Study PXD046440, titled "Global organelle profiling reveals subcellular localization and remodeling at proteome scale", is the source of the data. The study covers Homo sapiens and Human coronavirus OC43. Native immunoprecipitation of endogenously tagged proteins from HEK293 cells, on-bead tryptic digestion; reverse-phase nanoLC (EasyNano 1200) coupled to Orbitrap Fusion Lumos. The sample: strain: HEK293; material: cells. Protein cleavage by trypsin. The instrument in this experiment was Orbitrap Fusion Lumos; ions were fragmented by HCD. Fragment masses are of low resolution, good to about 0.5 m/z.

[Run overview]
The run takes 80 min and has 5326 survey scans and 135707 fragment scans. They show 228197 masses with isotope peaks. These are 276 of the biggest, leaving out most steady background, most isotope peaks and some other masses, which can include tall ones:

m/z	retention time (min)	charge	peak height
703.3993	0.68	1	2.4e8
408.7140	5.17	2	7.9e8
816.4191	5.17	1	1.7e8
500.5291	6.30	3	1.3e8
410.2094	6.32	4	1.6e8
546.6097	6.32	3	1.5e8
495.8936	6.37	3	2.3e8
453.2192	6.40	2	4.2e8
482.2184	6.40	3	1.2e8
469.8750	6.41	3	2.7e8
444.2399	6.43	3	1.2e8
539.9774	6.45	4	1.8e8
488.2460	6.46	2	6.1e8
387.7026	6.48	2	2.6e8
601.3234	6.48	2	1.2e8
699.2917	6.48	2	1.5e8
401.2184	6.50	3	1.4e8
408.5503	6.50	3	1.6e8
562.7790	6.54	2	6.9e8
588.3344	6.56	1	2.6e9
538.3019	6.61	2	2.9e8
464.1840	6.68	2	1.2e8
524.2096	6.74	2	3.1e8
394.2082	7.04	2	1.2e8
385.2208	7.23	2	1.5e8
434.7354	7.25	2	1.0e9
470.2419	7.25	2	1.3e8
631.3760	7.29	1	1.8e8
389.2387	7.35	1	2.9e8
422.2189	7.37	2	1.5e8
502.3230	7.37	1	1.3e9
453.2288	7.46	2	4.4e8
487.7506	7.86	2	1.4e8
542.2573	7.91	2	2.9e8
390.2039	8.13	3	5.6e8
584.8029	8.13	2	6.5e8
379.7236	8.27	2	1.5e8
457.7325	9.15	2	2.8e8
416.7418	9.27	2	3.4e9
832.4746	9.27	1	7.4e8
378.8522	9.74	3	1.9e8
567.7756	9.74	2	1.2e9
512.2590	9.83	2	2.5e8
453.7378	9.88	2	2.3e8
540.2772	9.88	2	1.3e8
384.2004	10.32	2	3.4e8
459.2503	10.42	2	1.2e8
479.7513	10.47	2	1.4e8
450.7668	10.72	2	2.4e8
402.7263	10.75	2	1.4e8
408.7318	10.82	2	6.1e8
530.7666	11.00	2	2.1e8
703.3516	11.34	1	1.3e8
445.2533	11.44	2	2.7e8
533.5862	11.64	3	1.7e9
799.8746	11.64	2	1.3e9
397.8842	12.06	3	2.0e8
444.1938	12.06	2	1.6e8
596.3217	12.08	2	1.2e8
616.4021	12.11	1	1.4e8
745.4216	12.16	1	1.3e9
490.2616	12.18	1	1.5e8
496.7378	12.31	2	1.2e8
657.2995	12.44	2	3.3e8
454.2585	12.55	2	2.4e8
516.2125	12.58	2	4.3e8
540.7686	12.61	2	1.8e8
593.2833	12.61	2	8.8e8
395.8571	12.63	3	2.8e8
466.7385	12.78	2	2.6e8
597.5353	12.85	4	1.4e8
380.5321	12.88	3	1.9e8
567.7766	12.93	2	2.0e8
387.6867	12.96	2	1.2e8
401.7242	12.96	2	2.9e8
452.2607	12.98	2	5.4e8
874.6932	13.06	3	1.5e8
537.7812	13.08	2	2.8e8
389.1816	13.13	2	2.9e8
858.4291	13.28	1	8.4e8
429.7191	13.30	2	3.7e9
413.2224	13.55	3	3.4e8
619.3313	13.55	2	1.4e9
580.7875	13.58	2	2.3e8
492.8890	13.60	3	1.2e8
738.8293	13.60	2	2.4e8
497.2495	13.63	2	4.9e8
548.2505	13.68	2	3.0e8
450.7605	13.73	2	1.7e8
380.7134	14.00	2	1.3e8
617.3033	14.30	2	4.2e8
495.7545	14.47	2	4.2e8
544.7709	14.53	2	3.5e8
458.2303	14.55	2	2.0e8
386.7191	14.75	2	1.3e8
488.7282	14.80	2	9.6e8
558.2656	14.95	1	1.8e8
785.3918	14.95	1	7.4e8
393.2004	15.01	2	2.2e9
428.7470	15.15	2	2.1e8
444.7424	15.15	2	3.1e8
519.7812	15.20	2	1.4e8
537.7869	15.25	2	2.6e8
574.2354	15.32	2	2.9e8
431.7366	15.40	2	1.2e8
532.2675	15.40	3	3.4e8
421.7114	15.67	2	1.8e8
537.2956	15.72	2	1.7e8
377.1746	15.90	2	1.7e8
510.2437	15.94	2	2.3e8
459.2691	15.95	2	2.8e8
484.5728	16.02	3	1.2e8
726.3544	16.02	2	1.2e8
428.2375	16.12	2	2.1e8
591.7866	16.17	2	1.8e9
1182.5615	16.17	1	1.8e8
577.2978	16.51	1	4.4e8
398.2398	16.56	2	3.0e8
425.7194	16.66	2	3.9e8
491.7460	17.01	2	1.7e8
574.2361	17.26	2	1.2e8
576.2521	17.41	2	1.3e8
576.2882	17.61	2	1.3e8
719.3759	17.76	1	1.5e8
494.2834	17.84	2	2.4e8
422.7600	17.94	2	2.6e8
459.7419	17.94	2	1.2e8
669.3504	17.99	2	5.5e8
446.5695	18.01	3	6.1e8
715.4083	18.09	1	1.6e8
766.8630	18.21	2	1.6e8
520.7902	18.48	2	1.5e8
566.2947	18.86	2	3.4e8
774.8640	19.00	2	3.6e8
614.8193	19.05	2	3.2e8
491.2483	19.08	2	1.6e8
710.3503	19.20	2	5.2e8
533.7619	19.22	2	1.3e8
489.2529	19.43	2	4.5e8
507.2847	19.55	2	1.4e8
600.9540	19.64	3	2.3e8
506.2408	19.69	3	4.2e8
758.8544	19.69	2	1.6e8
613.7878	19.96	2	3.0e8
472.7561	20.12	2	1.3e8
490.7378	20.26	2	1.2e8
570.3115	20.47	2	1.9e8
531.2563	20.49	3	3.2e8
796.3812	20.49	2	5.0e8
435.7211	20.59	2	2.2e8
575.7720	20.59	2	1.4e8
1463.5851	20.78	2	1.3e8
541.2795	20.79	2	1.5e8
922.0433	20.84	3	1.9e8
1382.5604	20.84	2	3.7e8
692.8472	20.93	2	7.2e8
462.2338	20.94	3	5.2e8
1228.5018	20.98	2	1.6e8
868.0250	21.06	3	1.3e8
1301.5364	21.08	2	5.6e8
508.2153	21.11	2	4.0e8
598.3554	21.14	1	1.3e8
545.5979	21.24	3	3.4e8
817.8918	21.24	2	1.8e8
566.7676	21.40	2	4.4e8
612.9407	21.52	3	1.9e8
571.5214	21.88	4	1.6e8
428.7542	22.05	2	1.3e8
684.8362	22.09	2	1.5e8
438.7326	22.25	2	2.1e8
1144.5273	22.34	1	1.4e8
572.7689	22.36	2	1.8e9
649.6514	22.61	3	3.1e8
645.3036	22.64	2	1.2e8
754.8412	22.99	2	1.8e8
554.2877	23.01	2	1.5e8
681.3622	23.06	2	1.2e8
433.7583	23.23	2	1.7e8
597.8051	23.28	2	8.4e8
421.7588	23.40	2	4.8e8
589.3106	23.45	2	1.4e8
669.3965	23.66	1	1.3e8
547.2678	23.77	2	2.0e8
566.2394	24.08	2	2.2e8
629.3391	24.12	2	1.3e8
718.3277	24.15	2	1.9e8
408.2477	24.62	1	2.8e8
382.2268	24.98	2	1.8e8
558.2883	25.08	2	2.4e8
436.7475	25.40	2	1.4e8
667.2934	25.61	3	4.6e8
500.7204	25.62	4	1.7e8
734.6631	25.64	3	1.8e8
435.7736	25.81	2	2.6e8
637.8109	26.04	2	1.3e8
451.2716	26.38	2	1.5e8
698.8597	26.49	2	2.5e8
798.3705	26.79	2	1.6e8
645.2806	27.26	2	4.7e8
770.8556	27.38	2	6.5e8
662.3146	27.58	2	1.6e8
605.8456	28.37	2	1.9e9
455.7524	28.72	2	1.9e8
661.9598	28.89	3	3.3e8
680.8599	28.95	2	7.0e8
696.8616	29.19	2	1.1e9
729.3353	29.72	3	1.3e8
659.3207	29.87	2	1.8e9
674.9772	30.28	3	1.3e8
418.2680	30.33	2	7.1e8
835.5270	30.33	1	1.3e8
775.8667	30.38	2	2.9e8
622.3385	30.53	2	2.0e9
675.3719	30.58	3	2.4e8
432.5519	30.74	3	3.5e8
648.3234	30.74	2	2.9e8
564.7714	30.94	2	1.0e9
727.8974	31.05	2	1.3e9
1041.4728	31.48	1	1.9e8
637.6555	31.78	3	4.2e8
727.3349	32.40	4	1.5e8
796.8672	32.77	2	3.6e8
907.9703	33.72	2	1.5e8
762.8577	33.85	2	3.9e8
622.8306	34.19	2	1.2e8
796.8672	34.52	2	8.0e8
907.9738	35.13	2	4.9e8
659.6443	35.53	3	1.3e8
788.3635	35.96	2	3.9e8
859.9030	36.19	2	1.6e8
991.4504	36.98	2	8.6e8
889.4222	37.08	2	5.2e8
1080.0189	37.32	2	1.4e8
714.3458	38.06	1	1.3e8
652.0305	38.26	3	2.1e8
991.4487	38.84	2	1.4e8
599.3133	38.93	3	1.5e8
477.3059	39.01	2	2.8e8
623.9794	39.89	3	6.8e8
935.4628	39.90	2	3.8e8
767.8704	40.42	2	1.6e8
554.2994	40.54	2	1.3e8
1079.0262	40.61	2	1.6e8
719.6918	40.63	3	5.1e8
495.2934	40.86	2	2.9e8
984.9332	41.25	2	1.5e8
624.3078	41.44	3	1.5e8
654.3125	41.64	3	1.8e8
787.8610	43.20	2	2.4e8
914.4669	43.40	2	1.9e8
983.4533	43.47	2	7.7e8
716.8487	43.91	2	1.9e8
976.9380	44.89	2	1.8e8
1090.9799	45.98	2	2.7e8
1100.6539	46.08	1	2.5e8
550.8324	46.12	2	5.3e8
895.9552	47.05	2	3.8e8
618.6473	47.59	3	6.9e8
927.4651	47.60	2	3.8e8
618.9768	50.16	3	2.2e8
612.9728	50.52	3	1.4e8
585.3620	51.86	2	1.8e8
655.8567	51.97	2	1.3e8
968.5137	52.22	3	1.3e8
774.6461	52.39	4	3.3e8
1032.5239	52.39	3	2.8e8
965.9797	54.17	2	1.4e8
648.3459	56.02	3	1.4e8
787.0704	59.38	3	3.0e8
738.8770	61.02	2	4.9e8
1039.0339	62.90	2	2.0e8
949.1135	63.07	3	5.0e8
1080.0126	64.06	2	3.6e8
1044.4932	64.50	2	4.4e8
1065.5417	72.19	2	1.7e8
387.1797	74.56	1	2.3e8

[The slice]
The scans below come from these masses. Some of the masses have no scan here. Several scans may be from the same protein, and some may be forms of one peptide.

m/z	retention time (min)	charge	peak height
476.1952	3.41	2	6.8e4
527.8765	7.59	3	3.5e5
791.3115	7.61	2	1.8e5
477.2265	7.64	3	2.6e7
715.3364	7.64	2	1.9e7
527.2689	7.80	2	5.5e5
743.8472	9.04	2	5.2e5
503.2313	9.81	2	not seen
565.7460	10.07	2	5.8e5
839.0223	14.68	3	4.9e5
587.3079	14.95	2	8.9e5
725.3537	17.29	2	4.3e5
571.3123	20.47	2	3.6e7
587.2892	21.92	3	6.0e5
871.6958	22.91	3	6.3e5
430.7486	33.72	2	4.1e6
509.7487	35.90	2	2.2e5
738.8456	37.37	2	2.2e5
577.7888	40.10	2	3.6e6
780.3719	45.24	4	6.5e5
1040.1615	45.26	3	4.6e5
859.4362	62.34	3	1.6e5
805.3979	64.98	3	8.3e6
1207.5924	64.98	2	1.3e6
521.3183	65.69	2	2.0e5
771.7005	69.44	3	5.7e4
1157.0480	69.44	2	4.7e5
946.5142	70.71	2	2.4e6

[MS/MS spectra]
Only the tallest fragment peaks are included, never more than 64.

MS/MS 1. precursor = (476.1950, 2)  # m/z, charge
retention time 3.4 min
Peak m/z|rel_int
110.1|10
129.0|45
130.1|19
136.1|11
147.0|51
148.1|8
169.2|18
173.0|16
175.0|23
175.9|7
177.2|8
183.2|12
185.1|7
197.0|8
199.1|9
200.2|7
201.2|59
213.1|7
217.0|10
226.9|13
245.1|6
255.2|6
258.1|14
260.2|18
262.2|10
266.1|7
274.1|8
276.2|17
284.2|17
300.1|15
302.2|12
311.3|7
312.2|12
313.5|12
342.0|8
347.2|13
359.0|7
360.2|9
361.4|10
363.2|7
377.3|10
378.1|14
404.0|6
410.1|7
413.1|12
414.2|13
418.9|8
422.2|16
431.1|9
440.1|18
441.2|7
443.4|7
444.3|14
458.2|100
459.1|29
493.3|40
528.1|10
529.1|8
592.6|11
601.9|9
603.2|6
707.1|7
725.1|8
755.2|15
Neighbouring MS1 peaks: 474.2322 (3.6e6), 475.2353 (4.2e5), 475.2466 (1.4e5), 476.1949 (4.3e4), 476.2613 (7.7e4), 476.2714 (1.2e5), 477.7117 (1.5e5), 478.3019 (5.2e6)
Labelled peaks:
y1: 175.0
a2: 217.0
b2-H2O: 226.9
y2: 262.2
b3-H2O: 342.0
b3: 360.2
y3-H2O: 404.0
y3: 422.2
y4: 493.3
y6: 707.1
Assignment: EDDVAC[Carbamidomethyl]SR (firm)

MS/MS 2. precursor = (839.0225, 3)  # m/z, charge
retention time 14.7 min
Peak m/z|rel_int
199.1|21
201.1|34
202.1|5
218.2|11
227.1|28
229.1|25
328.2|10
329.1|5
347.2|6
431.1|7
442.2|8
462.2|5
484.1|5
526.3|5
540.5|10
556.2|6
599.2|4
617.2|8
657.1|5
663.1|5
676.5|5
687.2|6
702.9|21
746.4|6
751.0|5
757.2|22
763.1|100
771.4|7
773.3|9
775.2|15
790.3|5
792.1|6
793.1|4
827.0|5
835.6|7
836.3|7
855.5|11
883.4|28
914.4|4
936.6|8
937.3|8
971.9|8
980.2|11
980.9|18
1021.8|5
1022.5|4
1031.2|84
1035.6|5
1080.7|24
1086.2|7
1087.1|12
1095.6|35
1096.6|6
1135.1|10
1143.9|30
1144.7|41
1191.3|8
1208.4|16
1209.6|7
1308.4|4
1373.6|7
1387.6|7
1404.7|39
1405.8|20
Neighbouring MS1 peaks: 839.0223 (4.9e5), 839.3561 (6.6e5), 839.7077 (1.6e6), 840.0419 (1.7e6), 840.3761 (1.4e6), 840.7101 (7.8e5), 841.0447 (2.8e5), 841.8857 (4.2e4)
Labelled peaks:
a2: 201.1
y2: 218.2
b2: 229.1
y3: 347.2
y4: 462.2
y12²⁺: 702.9
y20-H2O³⁺: 757.2
y20³⁺: 763.1
y13²⁺: 771.4
y7-NH3: 775.2
y14-H2O²⁺: 827.0
y16²⁺: 937.3
y17²⁺: 980.9
y18²⁺: 1031.2
y9: 1080.7
y19²⁺: 1095.6
y20-H2O²⁺: 1135.1
y20²⁺: 1143.9
y12-NH3: 1387.6
y12: 1404.7
y12 M+1: 1405.8
Assignment: VEPETSSDEHPVQC[Carbamidomethyl]QENSDEAK (firm)

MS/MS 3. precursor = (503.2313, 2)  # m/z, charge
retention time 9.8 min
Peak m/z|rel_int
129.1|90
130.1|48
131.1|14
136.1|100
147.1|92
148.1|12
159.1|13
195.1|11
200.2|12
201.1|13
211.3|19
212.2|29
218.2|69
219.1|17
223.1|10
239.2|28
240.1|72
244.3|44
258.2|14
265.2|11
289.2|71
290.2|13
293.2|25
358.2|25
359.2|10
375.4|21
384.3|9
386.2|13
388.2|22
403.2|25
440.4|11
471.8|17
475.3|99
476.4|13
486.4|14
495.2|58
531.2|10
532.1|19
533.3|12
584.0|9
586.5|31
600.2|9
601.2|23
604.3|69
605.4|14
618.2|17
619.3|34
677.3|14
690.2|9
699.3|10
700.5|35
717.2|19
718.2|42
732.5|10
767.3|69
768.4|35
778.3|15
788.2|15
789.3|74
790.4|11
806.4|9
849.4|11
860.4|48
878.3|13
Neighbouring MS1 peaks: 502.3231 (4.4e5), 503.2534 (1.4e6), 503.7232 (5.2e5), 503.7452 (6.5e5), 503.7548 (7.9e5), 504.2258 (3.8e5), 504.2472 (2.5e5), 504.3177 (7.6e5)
Labelled peaks:
Imm-Y: 136.1
b2: 289.2
b3-H2O: 384.3
y3: 475.3
y3 M+1: 476.4
b4: 531.2
y4: 604.3
y4 M+1: 605.4
Assignment: QC[Carbamidomethyl]IEHYR (tentative)

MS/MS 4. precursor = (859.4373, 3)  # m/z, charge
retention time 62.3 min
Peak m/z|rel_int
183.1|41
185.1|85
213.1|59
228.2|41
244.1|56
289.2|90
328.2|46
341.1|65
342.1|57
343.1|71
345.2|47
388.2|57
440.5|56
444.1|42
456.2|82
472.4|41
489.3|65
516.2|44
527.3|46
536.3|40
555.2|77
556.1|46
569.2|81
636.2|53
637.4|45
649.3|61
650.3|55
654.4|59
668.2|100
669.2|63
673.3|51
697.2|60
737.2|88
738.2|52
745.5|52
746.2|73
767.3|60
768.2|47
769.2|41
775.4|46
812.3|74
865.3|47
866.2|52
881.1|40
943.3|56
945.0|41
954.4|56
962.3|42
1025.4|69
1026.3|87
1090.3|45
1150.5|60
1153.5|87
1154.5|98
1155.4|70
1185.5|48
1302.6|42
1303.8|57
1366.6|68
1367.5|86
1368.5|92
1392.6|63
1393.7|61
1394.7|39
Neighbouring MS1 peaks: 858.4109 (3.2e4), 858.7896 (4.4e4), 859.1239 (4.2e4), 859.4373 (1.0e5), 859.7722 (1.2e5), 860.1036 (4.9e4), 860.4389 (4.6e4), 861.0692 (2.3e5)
Labelled peaks:
a2: 185.1
b2: 213.1
y2: 289.2
b3: 328.2
y3: 388.2
b5: 456.2
y4: 489.3
y5: 636.2
y6: 737.2
y6 M+1: 738.2
y7: 865.3
y8: 1025.4
y9: 1153.5
y12: 1366.6
Assignment: VLDGAVLVLC[Carbamidomethyl]AVGGVQC[Carbamidomethyl]QTM[Oxidation]TVNR (firm)

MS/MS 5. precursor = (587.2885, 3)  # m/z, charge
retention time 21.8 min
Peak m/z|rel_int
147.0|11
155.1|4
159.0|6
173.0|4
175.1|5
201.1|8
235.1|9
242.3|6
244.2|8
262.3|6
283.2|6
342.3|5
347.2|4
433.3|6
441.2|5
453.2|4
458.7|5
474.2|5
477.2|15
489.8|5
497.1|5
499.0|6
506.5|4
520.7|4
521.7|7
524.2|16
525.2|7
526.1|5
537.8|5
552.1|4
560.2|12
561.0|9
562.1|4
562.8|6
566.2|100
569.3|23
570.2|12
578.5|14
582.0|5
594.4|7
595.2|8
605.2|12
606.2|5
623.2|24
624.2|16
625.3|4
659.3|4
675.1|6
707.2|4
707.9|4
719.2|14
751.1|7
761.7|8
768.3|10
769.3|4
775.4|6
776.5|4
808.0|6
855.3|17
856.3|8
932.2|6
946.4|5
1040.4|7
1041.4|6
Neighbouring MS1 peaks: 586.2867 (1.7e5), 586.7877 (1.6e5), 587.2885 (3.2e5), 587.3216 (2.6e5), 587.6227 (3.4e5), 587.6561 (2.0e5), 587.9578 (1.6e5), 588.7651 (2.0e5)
Labelled peaks:
y1: 175.1
b2: 235.1
y2-H2O: 244.2
y4: 477.2
y9²⁺: 520.7
b5: 524.2
b5 M+1: 525.2
y10-H2O²⁺: 560.2
y10²⁺ or b11-H2O²⁺: 569.3
b11²⁺: 578.5
a6: 595.2
y5: 605.2
y5 M+1: 606.2
b6: 623.2
y6: 768.3
y6 M+1: 769.3
y7: 855.3
y7 M+1: 856.3
y9: 1040.4
Assignment: PHAFAVPGQSYQSQSR (firm)

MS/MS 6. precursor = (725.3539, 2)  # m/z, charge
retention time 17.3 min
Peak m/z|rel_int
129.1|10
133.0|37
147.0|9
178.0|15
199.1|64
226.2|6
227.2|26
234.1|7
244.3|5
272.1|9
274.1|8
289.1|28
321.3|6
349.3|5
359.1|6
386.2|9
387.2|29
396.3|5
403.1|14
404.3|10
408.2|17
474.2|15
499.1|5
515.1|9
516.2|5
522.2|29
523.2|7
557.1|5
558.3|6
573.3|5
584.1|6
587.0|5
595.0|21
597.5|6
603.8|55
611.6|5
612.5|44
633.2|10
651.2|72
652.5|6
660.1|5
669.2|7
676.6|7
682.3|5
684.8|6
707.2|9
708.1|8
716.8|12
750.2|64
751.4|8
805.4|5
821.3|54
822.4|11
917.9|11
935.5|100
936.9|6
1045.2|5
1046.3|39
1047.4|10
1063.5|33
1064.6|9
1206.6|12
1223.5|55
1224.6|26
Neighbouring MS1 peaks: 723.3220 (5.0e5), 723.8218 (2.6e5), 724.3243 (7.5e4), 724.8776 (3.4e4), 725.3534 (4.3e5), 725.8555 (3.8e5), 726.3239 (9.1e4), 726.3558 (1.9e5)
Labelled peaks:
y1-H2O: 129.1
y1: 147.0
a2: 199.1
b2: 227.2
y2: 234.1
y3: 321.3
a3: 359.1
b3: 387.2
y4: 408.2
b4: 515.1
y5: 522.2
y5 M+1: 523.2
y11²⁺: 612.5
y6-H2O: 633.2
y6: 651.2
b6-H2O: 682.3
y7: 750.2
y7 M+1: 751.4
y8: 821.3
y8 M+1: 822.4
y9: 935.5
y10: 1063.5
y10 M+1: 1064.6
y11: 1223.5
y11 M+1: 1224.6
Assignment: LLC[Carbamidomethyl]QNAVENSSSK (firm)

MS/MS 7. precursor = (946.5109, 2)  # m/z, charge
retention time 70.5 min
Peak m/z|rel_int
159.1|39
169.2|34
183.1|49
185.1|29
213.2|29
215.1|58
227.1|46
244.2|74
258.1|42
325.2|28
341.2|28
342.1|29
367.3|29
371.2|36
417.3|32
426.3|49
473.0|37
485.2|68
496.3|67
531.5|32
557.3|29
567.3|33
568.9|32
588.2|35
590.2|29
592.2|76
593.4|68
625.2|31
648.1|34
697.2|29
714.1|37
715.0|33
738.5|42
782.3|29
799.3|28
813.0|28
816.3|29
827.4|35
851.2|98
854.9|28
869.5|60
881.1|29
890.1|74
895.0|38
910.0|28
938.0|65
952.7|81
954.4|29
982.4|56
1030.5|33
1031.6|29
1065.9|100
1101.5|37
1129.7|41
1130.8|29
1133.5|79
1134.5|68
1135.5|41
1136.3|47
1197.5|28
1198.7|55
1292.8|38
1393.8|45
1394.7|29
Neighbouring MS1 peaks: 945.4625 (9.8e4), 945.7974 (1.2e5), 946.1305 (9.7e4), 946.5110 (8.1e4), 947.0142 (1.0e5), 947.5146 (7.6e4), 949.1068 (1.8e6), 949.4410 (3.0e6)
Labelled peaks:
a2: 183.1
b3: 371.2
y4: 496.3
y10²⁺: 590.2
y5: 625.2
y6: 738.5
a7: 799.3
b7: 827.4
y15-H2O²⁺: 881.1
y15²⁺: 890.1
precursor-H2O²⁺: 938.0
y8: 952.7
y9: 1065.9
y11: 1292.8
y12: 1393.8
y12 M+1: 1394.7
Assignment: LPC[Carbamidomethyl]QTNIITILESYVK (firm)

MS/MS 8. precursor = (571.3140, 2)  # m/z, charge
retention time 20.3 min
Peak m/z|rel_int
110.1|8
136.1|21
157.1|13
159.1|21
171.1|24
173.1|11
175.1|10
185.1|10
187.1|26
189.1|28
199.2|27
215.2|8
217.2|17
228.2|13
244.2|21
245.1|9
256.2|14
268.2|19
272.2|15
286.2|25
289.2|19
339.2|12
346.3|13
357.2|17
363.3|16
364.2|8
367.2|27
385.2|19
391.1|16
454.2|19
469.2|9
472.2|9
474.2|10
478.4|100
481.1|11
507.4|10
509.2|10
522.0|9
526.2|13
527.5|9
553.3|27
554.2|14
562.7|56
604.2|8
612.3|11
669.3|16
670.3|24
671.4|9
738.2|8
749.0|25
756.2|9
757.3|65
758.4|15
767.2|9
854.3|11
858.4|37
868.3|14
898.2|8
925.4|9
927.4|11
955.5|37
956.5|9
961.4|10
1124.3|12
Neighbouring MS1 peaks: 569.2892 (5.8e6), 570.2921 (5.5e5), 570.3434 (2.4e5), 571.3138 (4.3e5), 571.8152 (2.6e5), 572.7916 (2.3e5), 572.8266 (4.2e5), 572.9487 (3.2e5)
Labelled peaks:
y1-H2O: 157.1
a2: 159.1
y1: 175.1
b2: 187.1
a3: 256.2
y2: 272.2
y5²⁺: 286.2
a4: 357.2
b4-H2O: 367.2
b4: 385.2
b5-H2O: 454.2
b5: 472.2
y4: 474.2
y9²⁺: 478.4
y10²⁺: 522.0
b6-H2O or y5-H2O: 553.3
precursor-H2O²⁺: 562.7
y6: 670.3
y6 M+1: 671.4
y7: 757.3
y7 M+1: 758.4
y8: 858.4
y9: 955.5
y9 M+1: 956.5
Assignment: VSPTSVPTTPR (firm)

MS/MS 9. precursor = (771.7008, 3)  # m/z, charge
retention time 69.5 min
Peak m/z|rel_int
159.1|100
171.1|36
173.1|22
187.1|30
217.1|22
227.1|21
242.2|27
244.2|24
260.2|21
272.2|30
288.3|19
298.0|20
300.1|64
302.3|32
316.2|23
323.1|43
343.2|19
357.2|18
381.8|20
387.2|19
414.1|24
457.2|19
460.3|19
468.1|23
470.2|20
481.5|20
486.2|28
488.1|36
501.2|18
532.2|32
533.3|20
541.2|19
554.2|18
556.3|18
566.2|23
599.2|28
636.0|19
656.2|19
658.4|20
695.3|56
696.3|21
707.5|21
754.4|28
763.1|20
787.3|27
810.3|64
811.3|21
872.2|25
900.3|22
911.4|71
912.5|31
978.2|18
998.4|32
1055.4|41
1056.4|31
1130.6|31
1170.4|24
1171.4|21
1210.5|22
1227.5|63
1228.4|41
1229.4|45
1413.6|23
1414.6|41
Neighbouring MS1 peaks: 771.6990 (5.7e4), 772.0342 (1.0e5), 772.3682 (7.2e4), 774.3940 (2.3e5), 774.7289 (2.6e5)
Labelled peaks:
Imm-W: 159.1
b2: 171.1
y2-H2O: 242.2
y2: 260.2
a3: 272.2
b3: 300.1
b4-H2O: 468.1
b4: 486.2
y5: 532.2
b5: 599.2
b6: 656.2
b12²⁺: 658.4
y6: 695.3
y6 M+1: 696.3
y13²⁺: 707.5
b7: 787.3
y7: 810.3
y7 M+1: 811.3
b8: 900.3
y8: 911.4
y8 M+1: 912.5
y9: 998.4
y10: 1055.4
y10 M+1: 1056.4
y11: 1170.4
y11 M+1: 1171.4
y12-NH3: 1210.5
y12: 1227.5
y12 M+1: 1228.4
y13: 1413.6
Assignment: GLEWLGMIWGDGSTDYNSALK (firm)

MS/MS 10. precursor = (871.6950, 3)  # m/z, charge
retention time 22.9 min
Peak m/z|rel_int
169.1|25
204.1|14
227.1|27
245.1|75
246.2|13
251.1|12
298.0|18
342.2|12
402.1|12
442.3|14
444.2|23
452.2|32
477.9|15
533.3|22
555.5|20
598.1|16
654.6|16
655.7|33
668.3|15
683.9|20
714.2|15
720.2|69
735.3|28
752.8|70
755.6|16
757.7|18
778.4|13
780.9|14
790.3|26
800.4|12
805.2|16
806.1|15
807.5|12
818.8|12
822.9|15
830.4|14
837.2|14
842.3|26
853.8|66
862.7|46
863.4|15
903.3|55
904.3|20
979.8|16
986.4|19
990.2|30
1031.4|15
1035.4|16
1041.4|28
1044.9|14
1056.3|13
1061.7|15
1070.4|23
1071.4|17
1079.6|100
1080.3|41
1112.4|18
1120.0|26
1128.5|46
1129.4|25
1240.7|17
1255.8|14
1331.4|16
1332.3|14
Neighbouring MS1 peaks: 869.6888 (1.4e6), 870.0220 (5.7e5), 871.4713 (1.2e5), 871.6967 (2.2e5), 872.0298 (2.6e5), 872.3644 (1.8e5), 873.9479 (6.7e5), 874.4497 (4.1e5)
Labelled peaks:
b2-H2O: 227.1
b2: 245.1
y9²⁺: 452.2
y5: 533.3
y21-H3PO4³⁺ or y20³⁺: 720.2
y7: 735.3
y21³⁺: 752.8
y15-H3PO4²⁺: 780.9
y9: 903.3
y18²⁺: 979.8
b19²⁺: 1041.4
y10: 1070.4
y10 M+1: 1071.4
y21-H3PO4²⁺: 1079.6
y20²⁺: 1080.3
y21²⁺: 1128.5
Assignment: EDLPAENGETKTEES[Phospho]PASDEAGEK (fair) or EDLPAENGETKT[Phospho]EESPASDEAGEK (speculative) or EDLPAENGET[Phospho]KTEESPASDEAGEK (speculative)
The doubt is over which residue is modified.

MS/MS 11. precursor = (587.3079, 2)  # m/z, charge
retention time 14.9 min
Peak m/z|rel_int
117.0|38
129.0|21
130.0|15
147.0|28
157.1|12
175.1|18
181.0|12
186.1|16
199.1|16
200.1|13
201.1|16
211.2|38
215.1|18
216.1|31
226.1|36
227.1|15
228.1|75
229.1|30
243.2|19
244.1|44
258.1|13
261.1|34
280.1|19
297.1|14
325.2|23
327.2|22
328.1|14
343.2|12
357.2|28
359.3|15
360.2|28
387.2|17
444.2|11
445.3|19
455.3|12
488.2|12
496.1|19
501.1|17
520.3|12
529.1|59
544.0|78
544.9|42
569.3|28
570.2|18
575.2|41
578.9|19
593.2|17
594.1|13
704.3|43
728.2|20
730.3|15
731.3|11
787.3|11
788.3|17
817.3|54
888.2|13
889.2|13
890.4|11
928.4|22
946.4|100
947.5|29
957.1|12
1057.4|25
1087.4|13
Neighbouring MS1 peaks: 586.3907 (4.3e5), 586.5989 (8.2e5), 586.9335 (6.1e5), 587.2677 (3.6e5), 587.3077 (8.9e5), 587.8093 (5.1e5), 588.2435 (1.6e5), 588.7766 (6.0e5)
Labelled peaks:
y1-H2O: 129.0
y1: 147.0
a2: 201.1
b2-H2O: 211.2
y2-H2O: 243.2
y2-NH3: 244.1
y2: 261.1
b3: 357.2
b4: 444.2
b5: 501.1
y7: 730.3
y8: 817.3
Assignment: DIQSGALDINK (firm)

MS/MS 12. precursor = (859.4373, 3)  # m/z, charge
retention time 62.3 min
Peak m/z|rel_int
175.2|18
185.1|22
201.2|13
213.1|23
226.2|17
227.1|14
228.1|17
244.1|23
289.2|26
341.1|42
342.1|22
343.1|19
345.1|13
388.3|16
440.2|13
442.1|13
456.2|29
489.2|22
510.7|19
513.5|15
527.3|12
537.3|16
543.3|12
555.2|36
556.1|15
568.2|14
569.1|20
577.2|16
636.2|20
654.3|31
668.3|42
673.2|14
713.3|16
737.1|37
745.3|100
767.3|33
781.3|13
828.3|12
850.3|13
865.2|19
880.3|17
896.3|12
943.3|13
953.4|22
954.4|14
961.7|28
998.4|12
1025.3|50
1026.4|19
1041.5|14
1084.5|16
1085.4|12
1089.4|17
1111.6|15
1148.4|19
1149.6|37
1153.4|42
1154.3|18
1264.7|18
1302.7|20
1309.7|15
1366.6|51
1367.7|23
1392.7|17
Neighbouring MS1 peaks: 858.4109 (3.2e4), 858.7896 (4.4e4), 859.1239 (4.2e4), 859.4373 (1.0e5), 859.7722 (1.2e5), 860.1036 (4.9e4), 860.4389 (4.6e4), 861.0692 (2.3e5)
The same precursor as scan 4 and at about the same time. Shared peaks include scan 4's y3, y4, y5, y6, y7, y8, y9 and y12.
Labelled peaks:
y1: 175.2
a2: 185.1
b2: 213.1
y2: 289.2
y3: 388.3
b5: 456.2
y4: 489.2
a6: 527.3
b6-H2O: 537.3
b6: 555.2
b6 M+1: 556.1
y9²⁺: 577.2
y5: 636.2
b7: 668.3
y6: 737.1
b8 or b16-H2O²⁺: 767.3
y7: 865.2
y16-H2O²⁺: 896.3
y8: 1025.3
y8 M+1: 1026.4
b11: 1111.6
y9: 1153.4
y9 M+1: 1154.3
y11: 1309.7
y12: 1366.6
y12 M+1: 1367.7
Assignment: VLDGAVLVLC[Carbamidomethyl]AVGGVQC[Carbamidomethyl]QTM[Oxidation]TVNR (firm)

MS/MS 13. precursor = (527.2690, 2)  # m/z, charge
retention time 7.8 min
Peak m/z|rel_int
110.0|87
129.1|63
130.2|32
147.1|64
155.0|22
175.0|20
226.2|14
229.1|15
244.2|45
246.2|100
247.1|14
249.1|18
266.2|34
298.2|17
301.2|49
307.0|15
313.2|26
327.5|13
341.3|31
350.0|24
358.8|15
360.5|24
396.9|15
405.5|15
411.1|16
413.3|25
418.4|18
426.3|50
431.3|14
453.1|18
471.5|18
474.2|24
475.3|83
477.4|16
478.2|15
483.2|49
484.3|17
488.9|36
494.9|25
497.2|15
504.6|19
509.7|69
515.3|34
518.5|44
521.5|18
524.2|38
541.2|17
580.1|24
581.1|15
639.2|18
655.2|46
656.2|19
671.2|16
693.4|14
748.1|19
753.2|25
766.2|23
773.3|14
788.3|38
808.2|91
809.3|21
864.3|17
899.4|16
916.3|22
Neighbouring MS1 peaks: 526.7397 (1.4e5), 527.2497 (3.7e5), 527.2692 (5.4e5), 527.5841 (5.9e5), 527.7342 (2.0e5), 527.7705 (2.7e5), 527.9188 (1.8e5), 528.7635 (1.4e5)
Labelled peaks:
y1-H2O: 129.1
y1: 147.1
y2: 246.2
b2-NH3: 249.1
b2: 266.2
y4: 474.2
precursor-H2O²⁺: 518.5
b5: 580.1
b6: 693.4
y7: 788.3
b7: 808.2
b7 M+1: 809.3
y8-NH3: 899.4
y8: 916.3
Assignment: HQNAELDVK (firm)

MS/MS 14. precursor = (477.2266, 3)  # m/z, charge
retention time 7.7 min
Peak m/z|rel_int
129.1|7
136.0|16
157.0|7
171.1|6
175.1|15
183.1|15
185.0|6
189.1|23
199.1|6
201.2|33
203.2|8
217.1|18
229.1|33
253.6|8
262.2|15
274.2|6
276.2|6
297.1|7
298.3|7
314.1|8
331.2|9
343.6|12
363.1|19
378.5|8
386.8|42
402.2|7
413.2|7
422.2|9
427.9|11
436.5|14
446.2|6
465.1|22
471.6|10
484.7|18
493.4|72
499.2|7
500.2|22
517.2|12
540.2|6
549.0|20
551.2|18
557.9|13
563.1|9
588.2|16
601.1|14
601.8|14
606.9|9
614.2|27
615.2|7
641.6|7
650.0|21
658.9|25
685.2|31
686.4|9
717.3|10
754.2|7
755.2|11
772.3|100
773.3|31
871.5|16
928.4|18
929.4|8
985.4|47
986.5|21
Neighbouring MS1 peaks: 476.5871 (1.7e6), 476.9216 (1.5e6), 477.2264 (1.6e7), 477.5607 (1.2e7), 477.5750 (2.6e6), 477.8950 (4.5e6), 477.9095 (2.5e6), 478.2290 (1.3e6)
Labelled peaks:
y1-H2O: 157.0
y1: 175.1
b2: 229.1
y2: 262.2
y3: 363.1
y7²⁺: 386.8
y8²⁺: 436.5
precursor-H2O³⁺: 471.6
y10²⁺: 493.4
y4: 500.2
y11²⁺: 557.9
y12²⁺: 601.1
y5: 614.2
y5 M+1: 615.2
y13²⁺: 658.9
y6: 685.2
y6 M+1: 686.4
y7-NH3: 755.2
y7: 772.3
y7 M+1: 773.3
y9: 928.4
y9 M+1: 929.4
y10: 985.4
y10 M+1: 986.5
Assignment: IDSEGGVSANHTSR (firm)

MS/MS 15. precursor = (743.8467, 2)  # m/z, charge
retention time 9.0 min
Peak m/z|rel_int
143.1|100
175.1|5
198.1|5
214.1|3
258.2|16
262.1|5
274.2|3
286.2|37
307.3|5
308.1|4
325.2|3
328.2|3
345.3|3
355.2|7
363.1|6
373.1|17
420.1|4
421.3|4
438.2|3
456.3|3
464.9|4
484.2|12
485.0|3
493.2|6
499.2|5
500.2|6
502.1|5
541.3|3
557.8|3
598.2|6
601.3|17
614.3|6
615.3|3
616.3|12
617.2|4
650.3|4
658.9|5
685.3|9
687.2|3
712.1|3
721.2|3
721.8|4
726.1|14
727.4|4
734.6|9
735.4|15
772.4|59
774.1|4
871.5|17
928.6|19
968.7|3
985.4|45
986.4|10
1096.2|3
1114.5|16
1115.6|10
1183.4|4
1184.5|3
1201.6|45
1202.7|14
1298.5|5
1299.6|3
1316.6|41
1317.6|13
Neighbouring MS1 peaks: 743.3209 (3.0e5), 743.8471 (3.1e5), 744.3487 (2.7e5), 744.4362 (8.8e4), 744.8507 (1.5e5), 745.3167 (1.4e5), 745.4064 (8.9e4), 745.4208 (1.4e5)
Compared with scan 14, this peptide measures about 57.02 Da heavier. Recurring here: that scan's y6, y7, y9, y10, y10²⁺, y11²⁺, y12²⁺ and y13²⁺. Moved by the same mass, divided by the ion's charge: scan 14's b2 to 286.2, y8²⁺ to 464.9 (y9²⁺ here).
Labelled peaks:
a1: 143.1
y1: 175.1
a2: 258.2
y2: 262.1
b2: 286.2
b3-H2O: 355.2
y3: 363.1
b3: 373.1
y9²⁺: 464.9
b4-H2O: 484.2
b4-H2O M+1: 485.0
y10²⁺: 493.2
y4: 500.2
b4: 502.1
b5-H2O: 541.3
y11²⁺: 557.8
b6-H2O: 598.2
y12²⁺: 601.3
y5: 614.3
y5 M+1: 615.3
b6: 616.3
b6 M+1: 617.2
y13²⁺: 658.9
y6: 685.3
y7: 772.4
y8: 871.5
y9: 928.6
y10: 985.4
y10 M+1: 986.4
y11: 1114.5
y11 M+1: 1115.6
y12: 1201.6
y12 M+1: 1202.7
y13-H2O: 1298.5
y13: 1316.6
y13 M+1: 1317.6
Assignment: [Carbamidomethyl]-IDSEGGVSANHTSR (fair)

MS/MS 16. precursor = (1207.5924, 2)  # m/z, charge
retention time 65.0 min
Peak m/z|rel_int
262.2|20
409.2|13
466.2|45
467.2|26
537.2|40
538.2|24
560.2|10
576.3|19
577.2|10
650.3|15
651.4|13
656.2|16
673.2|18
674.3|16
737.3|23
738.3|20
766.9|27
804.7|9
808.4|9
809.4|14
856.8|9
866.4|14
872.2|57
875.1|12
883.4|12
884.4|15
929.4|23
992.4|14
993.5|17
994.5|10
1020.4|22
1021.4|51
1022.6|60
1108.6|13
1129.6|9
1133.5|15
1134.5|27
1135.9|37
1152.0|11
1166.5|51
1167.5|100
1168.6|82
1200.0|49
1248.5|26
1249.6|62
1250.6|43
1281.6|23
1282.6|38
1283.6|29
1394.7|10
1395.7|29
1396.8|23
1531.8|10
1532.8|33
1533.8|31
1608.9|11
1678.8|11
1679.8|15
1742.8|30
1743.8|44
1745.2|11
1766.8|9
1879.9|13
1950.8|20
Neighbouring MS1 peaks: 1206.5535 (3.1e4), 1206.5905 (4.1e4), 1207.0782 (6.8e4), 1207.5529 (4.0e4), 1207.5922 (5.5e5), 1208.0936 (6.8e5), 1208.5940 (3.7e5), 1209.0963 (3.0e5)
Labelled peaks:
y2: 262.2
y3: 409.2
y4: 466.2
y5: 537.2
y6: 650.3
b6-NH3: 656.2
b6: 673.2
y7: 737.3
y8: 808.4
b8-NH3: 866.4
b8: 883.4
a9: 992.4
b9: 1020.4
y18²⁺: 1021.4
b10: 1133.5
b21²⁺: 1134.5
y11: 1166.5
b11: 1248.5
y12: 1281.6
y13: 1394.7
y14: 1531.8
Assignment: LSGDWNPLHIDPNFASLAGFDK (firm)

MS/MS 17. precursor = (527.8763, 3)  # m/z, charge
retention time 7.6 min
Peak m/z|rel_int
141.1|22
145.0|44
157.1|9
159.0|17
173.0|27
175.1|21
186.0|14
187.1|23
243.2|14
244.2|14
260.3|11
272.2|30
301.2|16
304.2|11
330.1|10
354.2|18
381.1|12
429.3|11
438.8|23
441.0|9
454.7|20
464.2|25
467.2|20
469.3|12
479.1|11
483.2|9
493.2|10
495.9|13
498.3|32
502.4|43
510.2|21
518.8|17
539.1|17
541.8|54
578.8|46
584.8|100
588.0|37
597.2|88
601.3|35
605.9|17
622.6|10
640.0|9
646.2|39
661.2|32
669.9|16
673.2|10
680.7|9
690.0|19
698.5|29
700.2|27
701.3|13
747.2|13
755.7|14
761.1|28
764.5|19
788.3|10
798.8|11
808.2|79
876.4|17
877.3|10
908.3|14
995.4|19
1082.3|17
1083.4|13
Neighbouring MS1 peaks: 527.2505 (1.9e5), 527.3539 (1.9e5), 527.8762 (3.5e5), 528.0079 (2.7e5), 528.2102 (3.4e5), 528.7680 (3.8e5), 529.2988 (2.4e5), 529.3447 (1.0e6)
Labelled peaks:
y1-H2O: 157.1
a2: 159.0
y1: 175.1
b2: 187.1
y4²⁺: 301.2
y2: 304.2
b4-H2O: 354.2
y6²⁺: 454.7
y3: 464.2
b5-NH3: 483.2
y7²⁺: 498.3
y8²⁺: 541.8
y4: 601.3
y9²⁺: 605.9
b11²⁺: 640.0
y10²⁺: 669.9
y11²⁺: 698.5
y6: 908.3
y7: 995.4
Assignment: ADGQQSSFC[Carbamidomethyl]HC[Carbamidomethyl]ER (firm)

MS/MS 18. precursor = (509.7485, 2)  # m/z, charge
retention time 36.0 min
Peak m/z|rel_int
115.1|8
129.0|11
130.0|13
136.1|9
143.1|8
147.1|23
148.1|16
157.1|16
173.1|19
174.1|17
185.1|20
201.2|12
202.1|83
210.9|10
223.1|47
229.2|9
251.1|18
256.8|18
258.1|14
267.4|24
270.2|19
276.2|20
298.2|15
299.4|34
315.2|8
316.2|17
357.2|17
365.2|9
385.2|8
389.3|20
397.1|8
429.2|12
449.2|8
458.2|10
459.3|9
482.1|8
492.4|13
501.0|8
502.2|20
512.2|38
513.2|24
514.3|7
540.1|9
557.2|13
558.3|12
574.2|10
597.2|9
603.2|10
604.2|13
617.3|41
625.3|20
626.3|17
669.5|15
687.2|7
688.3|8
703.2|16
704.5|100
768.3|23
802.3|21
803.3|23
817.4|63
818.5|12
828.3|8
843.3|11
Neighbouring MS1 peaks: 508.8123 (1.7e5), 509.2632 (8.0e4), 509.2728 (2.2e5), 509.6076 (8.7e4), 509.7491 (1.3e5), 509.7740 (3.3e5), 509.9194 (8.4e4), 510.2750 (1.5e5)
Labelled peaks: none
Assignment: no peptide assigned

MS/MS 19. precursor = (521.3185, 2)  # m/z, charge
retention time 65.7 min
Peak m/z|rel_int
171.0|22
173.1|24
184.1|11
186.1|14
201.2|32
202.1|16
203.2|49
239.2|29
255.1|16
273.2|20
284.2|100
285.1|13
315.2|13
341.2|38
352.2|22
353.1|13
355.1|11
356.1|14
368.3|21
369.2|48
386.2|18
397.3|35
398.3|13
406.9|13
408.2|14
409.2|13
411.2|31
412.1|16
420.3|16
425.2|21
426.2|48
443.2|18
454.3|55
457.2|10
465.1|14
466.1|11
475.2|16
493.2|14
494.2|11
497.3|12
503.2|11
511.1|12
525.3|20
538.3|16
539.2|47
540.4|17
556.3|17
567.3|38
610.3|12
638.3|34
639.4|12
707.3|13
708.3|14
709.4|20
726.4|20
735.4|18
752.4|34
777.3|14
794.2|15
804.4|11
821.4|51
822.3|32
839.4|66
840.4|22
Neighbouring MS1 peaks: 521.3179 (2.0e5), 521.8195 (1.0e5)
Labelled peaks:
b2: 171.0
y2: 203.2
b3: 284.2
y4-H2O: 386.2
b4: 397.3
b4 M+1: 398.3
b5: 454.3
y5-H2O: 457.2
y5: 475.2
b6: 567.3
b7: 638.3
b7 M+1: 639.4
b8-NH3: 735.4
b8: 752.4
b9-H2O: 821.4
b9-H2O M+1: 822.3
b9: 839.4
b9 M+1: 840.4
Assignment: LGLLGLANSLA (firm)

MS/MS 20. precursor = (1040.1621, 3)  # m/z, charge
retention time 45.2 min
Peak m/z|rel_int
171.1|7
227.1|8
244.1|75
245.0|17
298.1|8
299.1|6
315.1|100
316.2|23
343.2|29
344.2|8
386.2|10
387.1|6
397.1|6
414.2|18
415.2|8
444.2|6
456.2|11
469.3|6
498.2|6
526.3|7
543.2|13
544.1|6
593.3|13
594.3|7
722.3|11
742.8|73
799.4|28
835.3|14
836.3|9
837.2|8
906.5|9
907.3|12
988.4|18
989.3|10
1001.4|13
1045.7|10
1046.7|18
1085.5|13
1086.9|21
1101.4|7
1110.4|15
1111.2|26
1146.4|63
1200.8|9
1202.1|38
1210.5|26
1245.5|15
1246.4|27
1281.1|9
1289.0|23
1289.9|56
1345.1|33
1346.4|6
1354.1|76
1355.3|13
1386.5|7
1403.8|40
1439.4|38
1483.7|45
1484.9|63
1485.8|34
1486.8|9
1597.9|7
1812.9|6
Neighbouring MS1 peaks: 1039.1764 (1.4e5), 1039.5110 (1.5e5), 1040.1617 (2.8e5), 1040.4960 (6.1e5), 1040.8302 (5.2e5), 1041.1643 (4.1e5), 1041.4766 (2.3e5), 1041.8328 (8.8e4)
Labelled peaks:
b2-NH3: 227.1
b2: 244.1
b3-NH3: 298.1
b3: 315.1
y3: 343.2
a4: 386.2
b4-NH3: 397.1
b4: 414.2
y4: 456.2
b5-NH3: 526.3
b5: 543.2
b5 M+1: 544.1
y5: 593.3
y6: 722.3
y13²⁺: 742.8
y14²⁺: 799.4
y7: 835.3
y7 M+1: 836.3
y16²⁺: 906.5
y17²⁺: 988.4
y18²⁺: 1045.7
y9: 1085.5
y19²⁺: 1110.4
y10 or y21-H2O²⁺: 1200.8
y22²⁺: 1245.5
y23²⁺: 1289.0
y13: 1483.7
Assignment: DQAVESAQAEDYSQLPGEDHILEHLPAR (firm)

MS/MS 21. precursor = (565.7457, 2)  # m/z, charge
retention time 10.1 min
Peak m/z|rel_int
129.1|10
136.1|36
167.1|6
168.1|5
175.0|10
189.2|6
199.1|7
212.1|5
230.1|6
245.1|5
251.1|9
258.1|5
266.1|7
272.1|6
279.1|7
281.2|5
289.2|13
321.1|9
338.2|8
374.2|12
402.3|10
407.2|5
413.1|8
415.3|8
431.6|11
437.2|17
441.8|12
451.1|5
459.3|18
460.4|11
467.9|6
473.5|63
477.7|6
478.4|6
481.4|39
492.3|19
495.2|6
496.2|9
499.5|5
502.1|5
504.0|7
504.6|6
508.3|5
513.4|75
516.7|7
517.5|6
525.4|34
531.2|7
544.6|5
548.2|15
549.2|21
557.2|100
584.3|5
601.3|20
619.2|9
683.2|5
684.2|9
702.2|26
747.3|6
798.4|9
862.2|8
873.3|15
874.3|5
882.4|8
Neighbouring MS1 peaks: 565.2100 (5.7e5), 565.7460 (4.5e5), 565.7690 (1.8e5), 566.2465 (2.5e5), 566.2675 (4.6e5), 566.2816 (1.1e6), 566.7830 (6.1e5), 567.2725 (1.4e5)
Labelled peaks: none
Assignment: unidentified

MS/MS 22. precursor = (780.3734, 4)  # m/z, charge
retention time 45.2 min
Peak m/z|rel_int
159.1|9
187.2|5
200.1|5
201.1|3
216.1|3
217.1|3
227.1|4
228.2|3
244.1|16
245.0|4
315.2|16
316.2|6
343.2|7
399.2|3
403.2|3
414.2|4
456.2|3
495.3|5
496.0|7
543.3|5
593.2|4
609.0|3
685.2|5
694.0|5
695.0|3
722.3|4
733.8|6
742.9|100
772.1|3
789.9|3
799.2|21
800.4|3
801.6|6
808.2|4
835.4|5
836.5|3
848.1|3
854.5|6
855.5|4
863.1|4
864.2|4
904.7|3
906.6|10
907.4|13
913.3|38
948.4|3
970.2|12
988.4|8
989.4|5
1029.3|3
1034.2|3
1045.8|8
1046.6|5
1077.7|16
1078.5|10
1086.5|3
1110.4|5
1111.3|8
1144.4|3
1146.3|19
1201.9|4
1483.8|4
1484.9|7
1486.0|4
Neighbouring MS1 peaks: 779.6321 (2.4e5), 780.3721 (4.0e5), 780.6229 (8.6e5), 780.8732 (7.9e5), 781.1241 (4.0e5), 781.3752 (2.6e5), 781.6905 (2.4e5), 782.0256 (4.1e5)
The same neutral mass as scan 20, at another charge and at about the same time. Shared peaks include scan 20's y6, y7, y13, y13²⁺, y14²⁺, y16²⁺, y17²⁺ and y18²⁺.
Labelled peaks:
a2: 216.1
b2-NH3: 227.1
b2: 244.1
b3: 315.2
y3: 343.2
b4: 414.2
y4: 456.2
y5: 593.2
y12²⁺: 694.0
y6: 722.3
y13²⁺: 742.9
y14²⁺: 799.2
y7: 835.4
y7 M+1: 836.5
y15²⁺: 863.1
y16²⁺: 906.6
y17²⁺: 988.4
b10: 1029.3
y18²⁺: 1045.8
b11: 1144.4
y13: 1483.8
Assignment: DQAVESAQAEDYSQLPGEDHILEHLPAR (firm)

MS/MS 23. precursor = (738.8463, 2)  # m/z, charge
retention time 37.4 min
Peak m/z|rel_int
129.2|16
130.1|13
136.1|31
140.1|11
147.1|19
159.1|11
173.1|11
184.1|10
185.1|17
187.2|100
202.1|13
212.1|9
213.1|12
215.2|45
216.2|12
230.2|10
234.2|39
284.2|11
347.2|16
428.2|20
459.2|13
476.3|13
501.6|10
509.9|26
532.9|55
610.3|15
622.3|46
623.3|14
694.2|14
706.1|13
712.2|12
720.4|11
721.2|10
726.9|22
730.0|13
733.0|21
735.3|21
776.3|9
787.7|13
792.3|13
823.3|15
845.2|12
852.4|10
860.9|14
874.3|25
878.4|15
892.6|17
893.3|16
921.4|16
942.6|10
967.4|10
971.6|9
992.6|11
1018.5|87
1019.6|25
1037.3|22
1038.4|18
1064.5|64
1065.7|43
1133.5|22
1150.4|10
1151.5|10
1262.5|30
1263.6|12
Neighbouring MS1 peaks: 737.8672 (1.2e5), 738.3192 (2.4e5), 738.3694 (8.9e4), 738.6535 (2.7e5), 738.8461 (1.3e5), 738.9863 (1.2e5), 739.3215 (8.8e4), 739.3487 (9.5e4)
Labelled peaks:
y1-H2O: 129.2
y1: 147.1
Imm-W: 159.1
a2: 187.2
b2: 215.2
b4: 459.2
y9²⁺: 509.9
y6: 622.3
y6 M+1: 623.3
precursor-H2O²⁺: 730.0
y7: 735.3
y8: 921.4
y9: 1018.5
y9 M+1: 1019.6
y10: 1133.5
y11: 1262.5
y11 M+1: 1263.6
Assignment: TLEDPWIGSESDK (good)

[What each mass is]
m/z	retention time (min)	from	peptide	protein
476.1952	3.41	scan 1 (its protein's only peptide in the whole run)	EDDVAC[Carbamidomethyl]SR	TATDN2 (rests on one peptide)
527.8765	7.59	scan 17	ADGQQSSFC[Carbamidomethyl]HC[Carbamidomethyl]ER	SREBF2
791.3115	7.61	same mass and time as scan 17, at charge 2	ADGQQSSFC[Carbamidomethyl]HC[Carbamidomethyl]ER	SREBF2
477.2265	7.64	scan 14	IDSEGGVSANHTSR	HSD17B4
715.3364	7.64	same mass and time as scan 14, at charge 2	IDSEGGVSANHTSR	HSD17B4
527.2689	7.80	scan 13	HQNAELDVK	CEP162
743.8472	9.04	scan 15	[Carbamidomethyl]-IDSEGGVSANHTSR (uncertain)	HSD17B4, if the peptide is right
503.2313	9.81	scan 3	QC[Carbamidomethyl]IEHYR (only a guess)	KDM5C (or a close relative), if the peptide is right
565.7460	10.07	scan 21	unknown	-
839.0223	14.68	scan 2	VEPETSSDEHPVQC[Carbamidomethyl]QENSDEAK	RFX7
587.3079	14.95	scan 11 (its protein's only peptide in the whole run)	DIQSGALDINK	LCORL (rests on one peptide)
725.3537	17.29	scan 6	LLC[Carbamidomethyl]QNAVENSSSK	CEP162
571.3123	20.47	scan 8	VSPTSVPTTPR	SREBF2
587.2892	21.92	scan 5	PHAFAVPGQSYQSQSR	RFX7
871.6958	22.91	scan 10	EDLPAENGETKTEES[Phospho]PASDEAGEK (site uncertain)	HMGN1
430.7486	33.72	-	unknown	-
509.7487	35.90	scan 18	unknown	-
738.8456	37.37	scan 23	TLEDPWIGSESDK	DNAJC16
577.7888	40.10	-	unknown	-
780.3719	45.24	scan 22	DQAVESAQAEDYSQLPGEDHILEHLPAR	PNPLA2
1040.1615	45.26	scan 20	DQAVESAQAEDYSQLPGEDHILEHLPAR	PNPLA2
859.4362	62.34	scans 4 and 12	VLDGAVLVLC[Carbamidomethyl]AVGGVQC[Carbamidomethyl]QTM[Oxidation]TVNR	GFM1
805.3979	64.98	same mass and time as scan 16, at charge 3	LSGDWNPLHIDPNFASLAGFDK	HSD17B4
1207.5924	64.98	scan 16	LSGDWNPLHIDPNFASLAGFDK	HSD17B4
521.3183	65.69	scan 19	LGLLGLANSLA	HSD17B4
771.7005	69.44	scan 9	GLEWLGMIWGDGSTDYNSALK	-
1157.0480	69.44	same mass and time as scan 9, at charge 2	GLEWLGMIWGDGSTDYNSALK	-
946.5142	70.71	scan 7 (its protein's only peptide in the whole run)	LPC[Carbamidomethyl]QTNIITILESYVK	MSL3 (rests on one peptide)

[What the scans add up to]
- Scans 2 and 5: 2 peptides of DNA-binding protein RFX7 (RFX7, Q2KHR2). These scans cover residues 539-560 and 1097-1112 of its 1460 residues.
- Scans 6 and 13: 2 peptides of Centrosomal protein of 162 kDa (CEP162, Q5TB80). These scans cover residues 1054-1062 and 1233-1245 of its 1403 residues.
- Scans 8 and 17: 2 peptides of Sterol regulatory element-binding protein 2 (SREBF2, Q12772). These scans cover residues 116-126 and 935-947 of its 1141 residues.
- Scans 14, 16 and 19: 3 peptides of Peroxisomal multifunctional enzyme type 2 (HSD17B4, P51659). These scans cover residues 169-179, 302-315 and 507-528 of its 736 residues. Scan 15 may belong here too.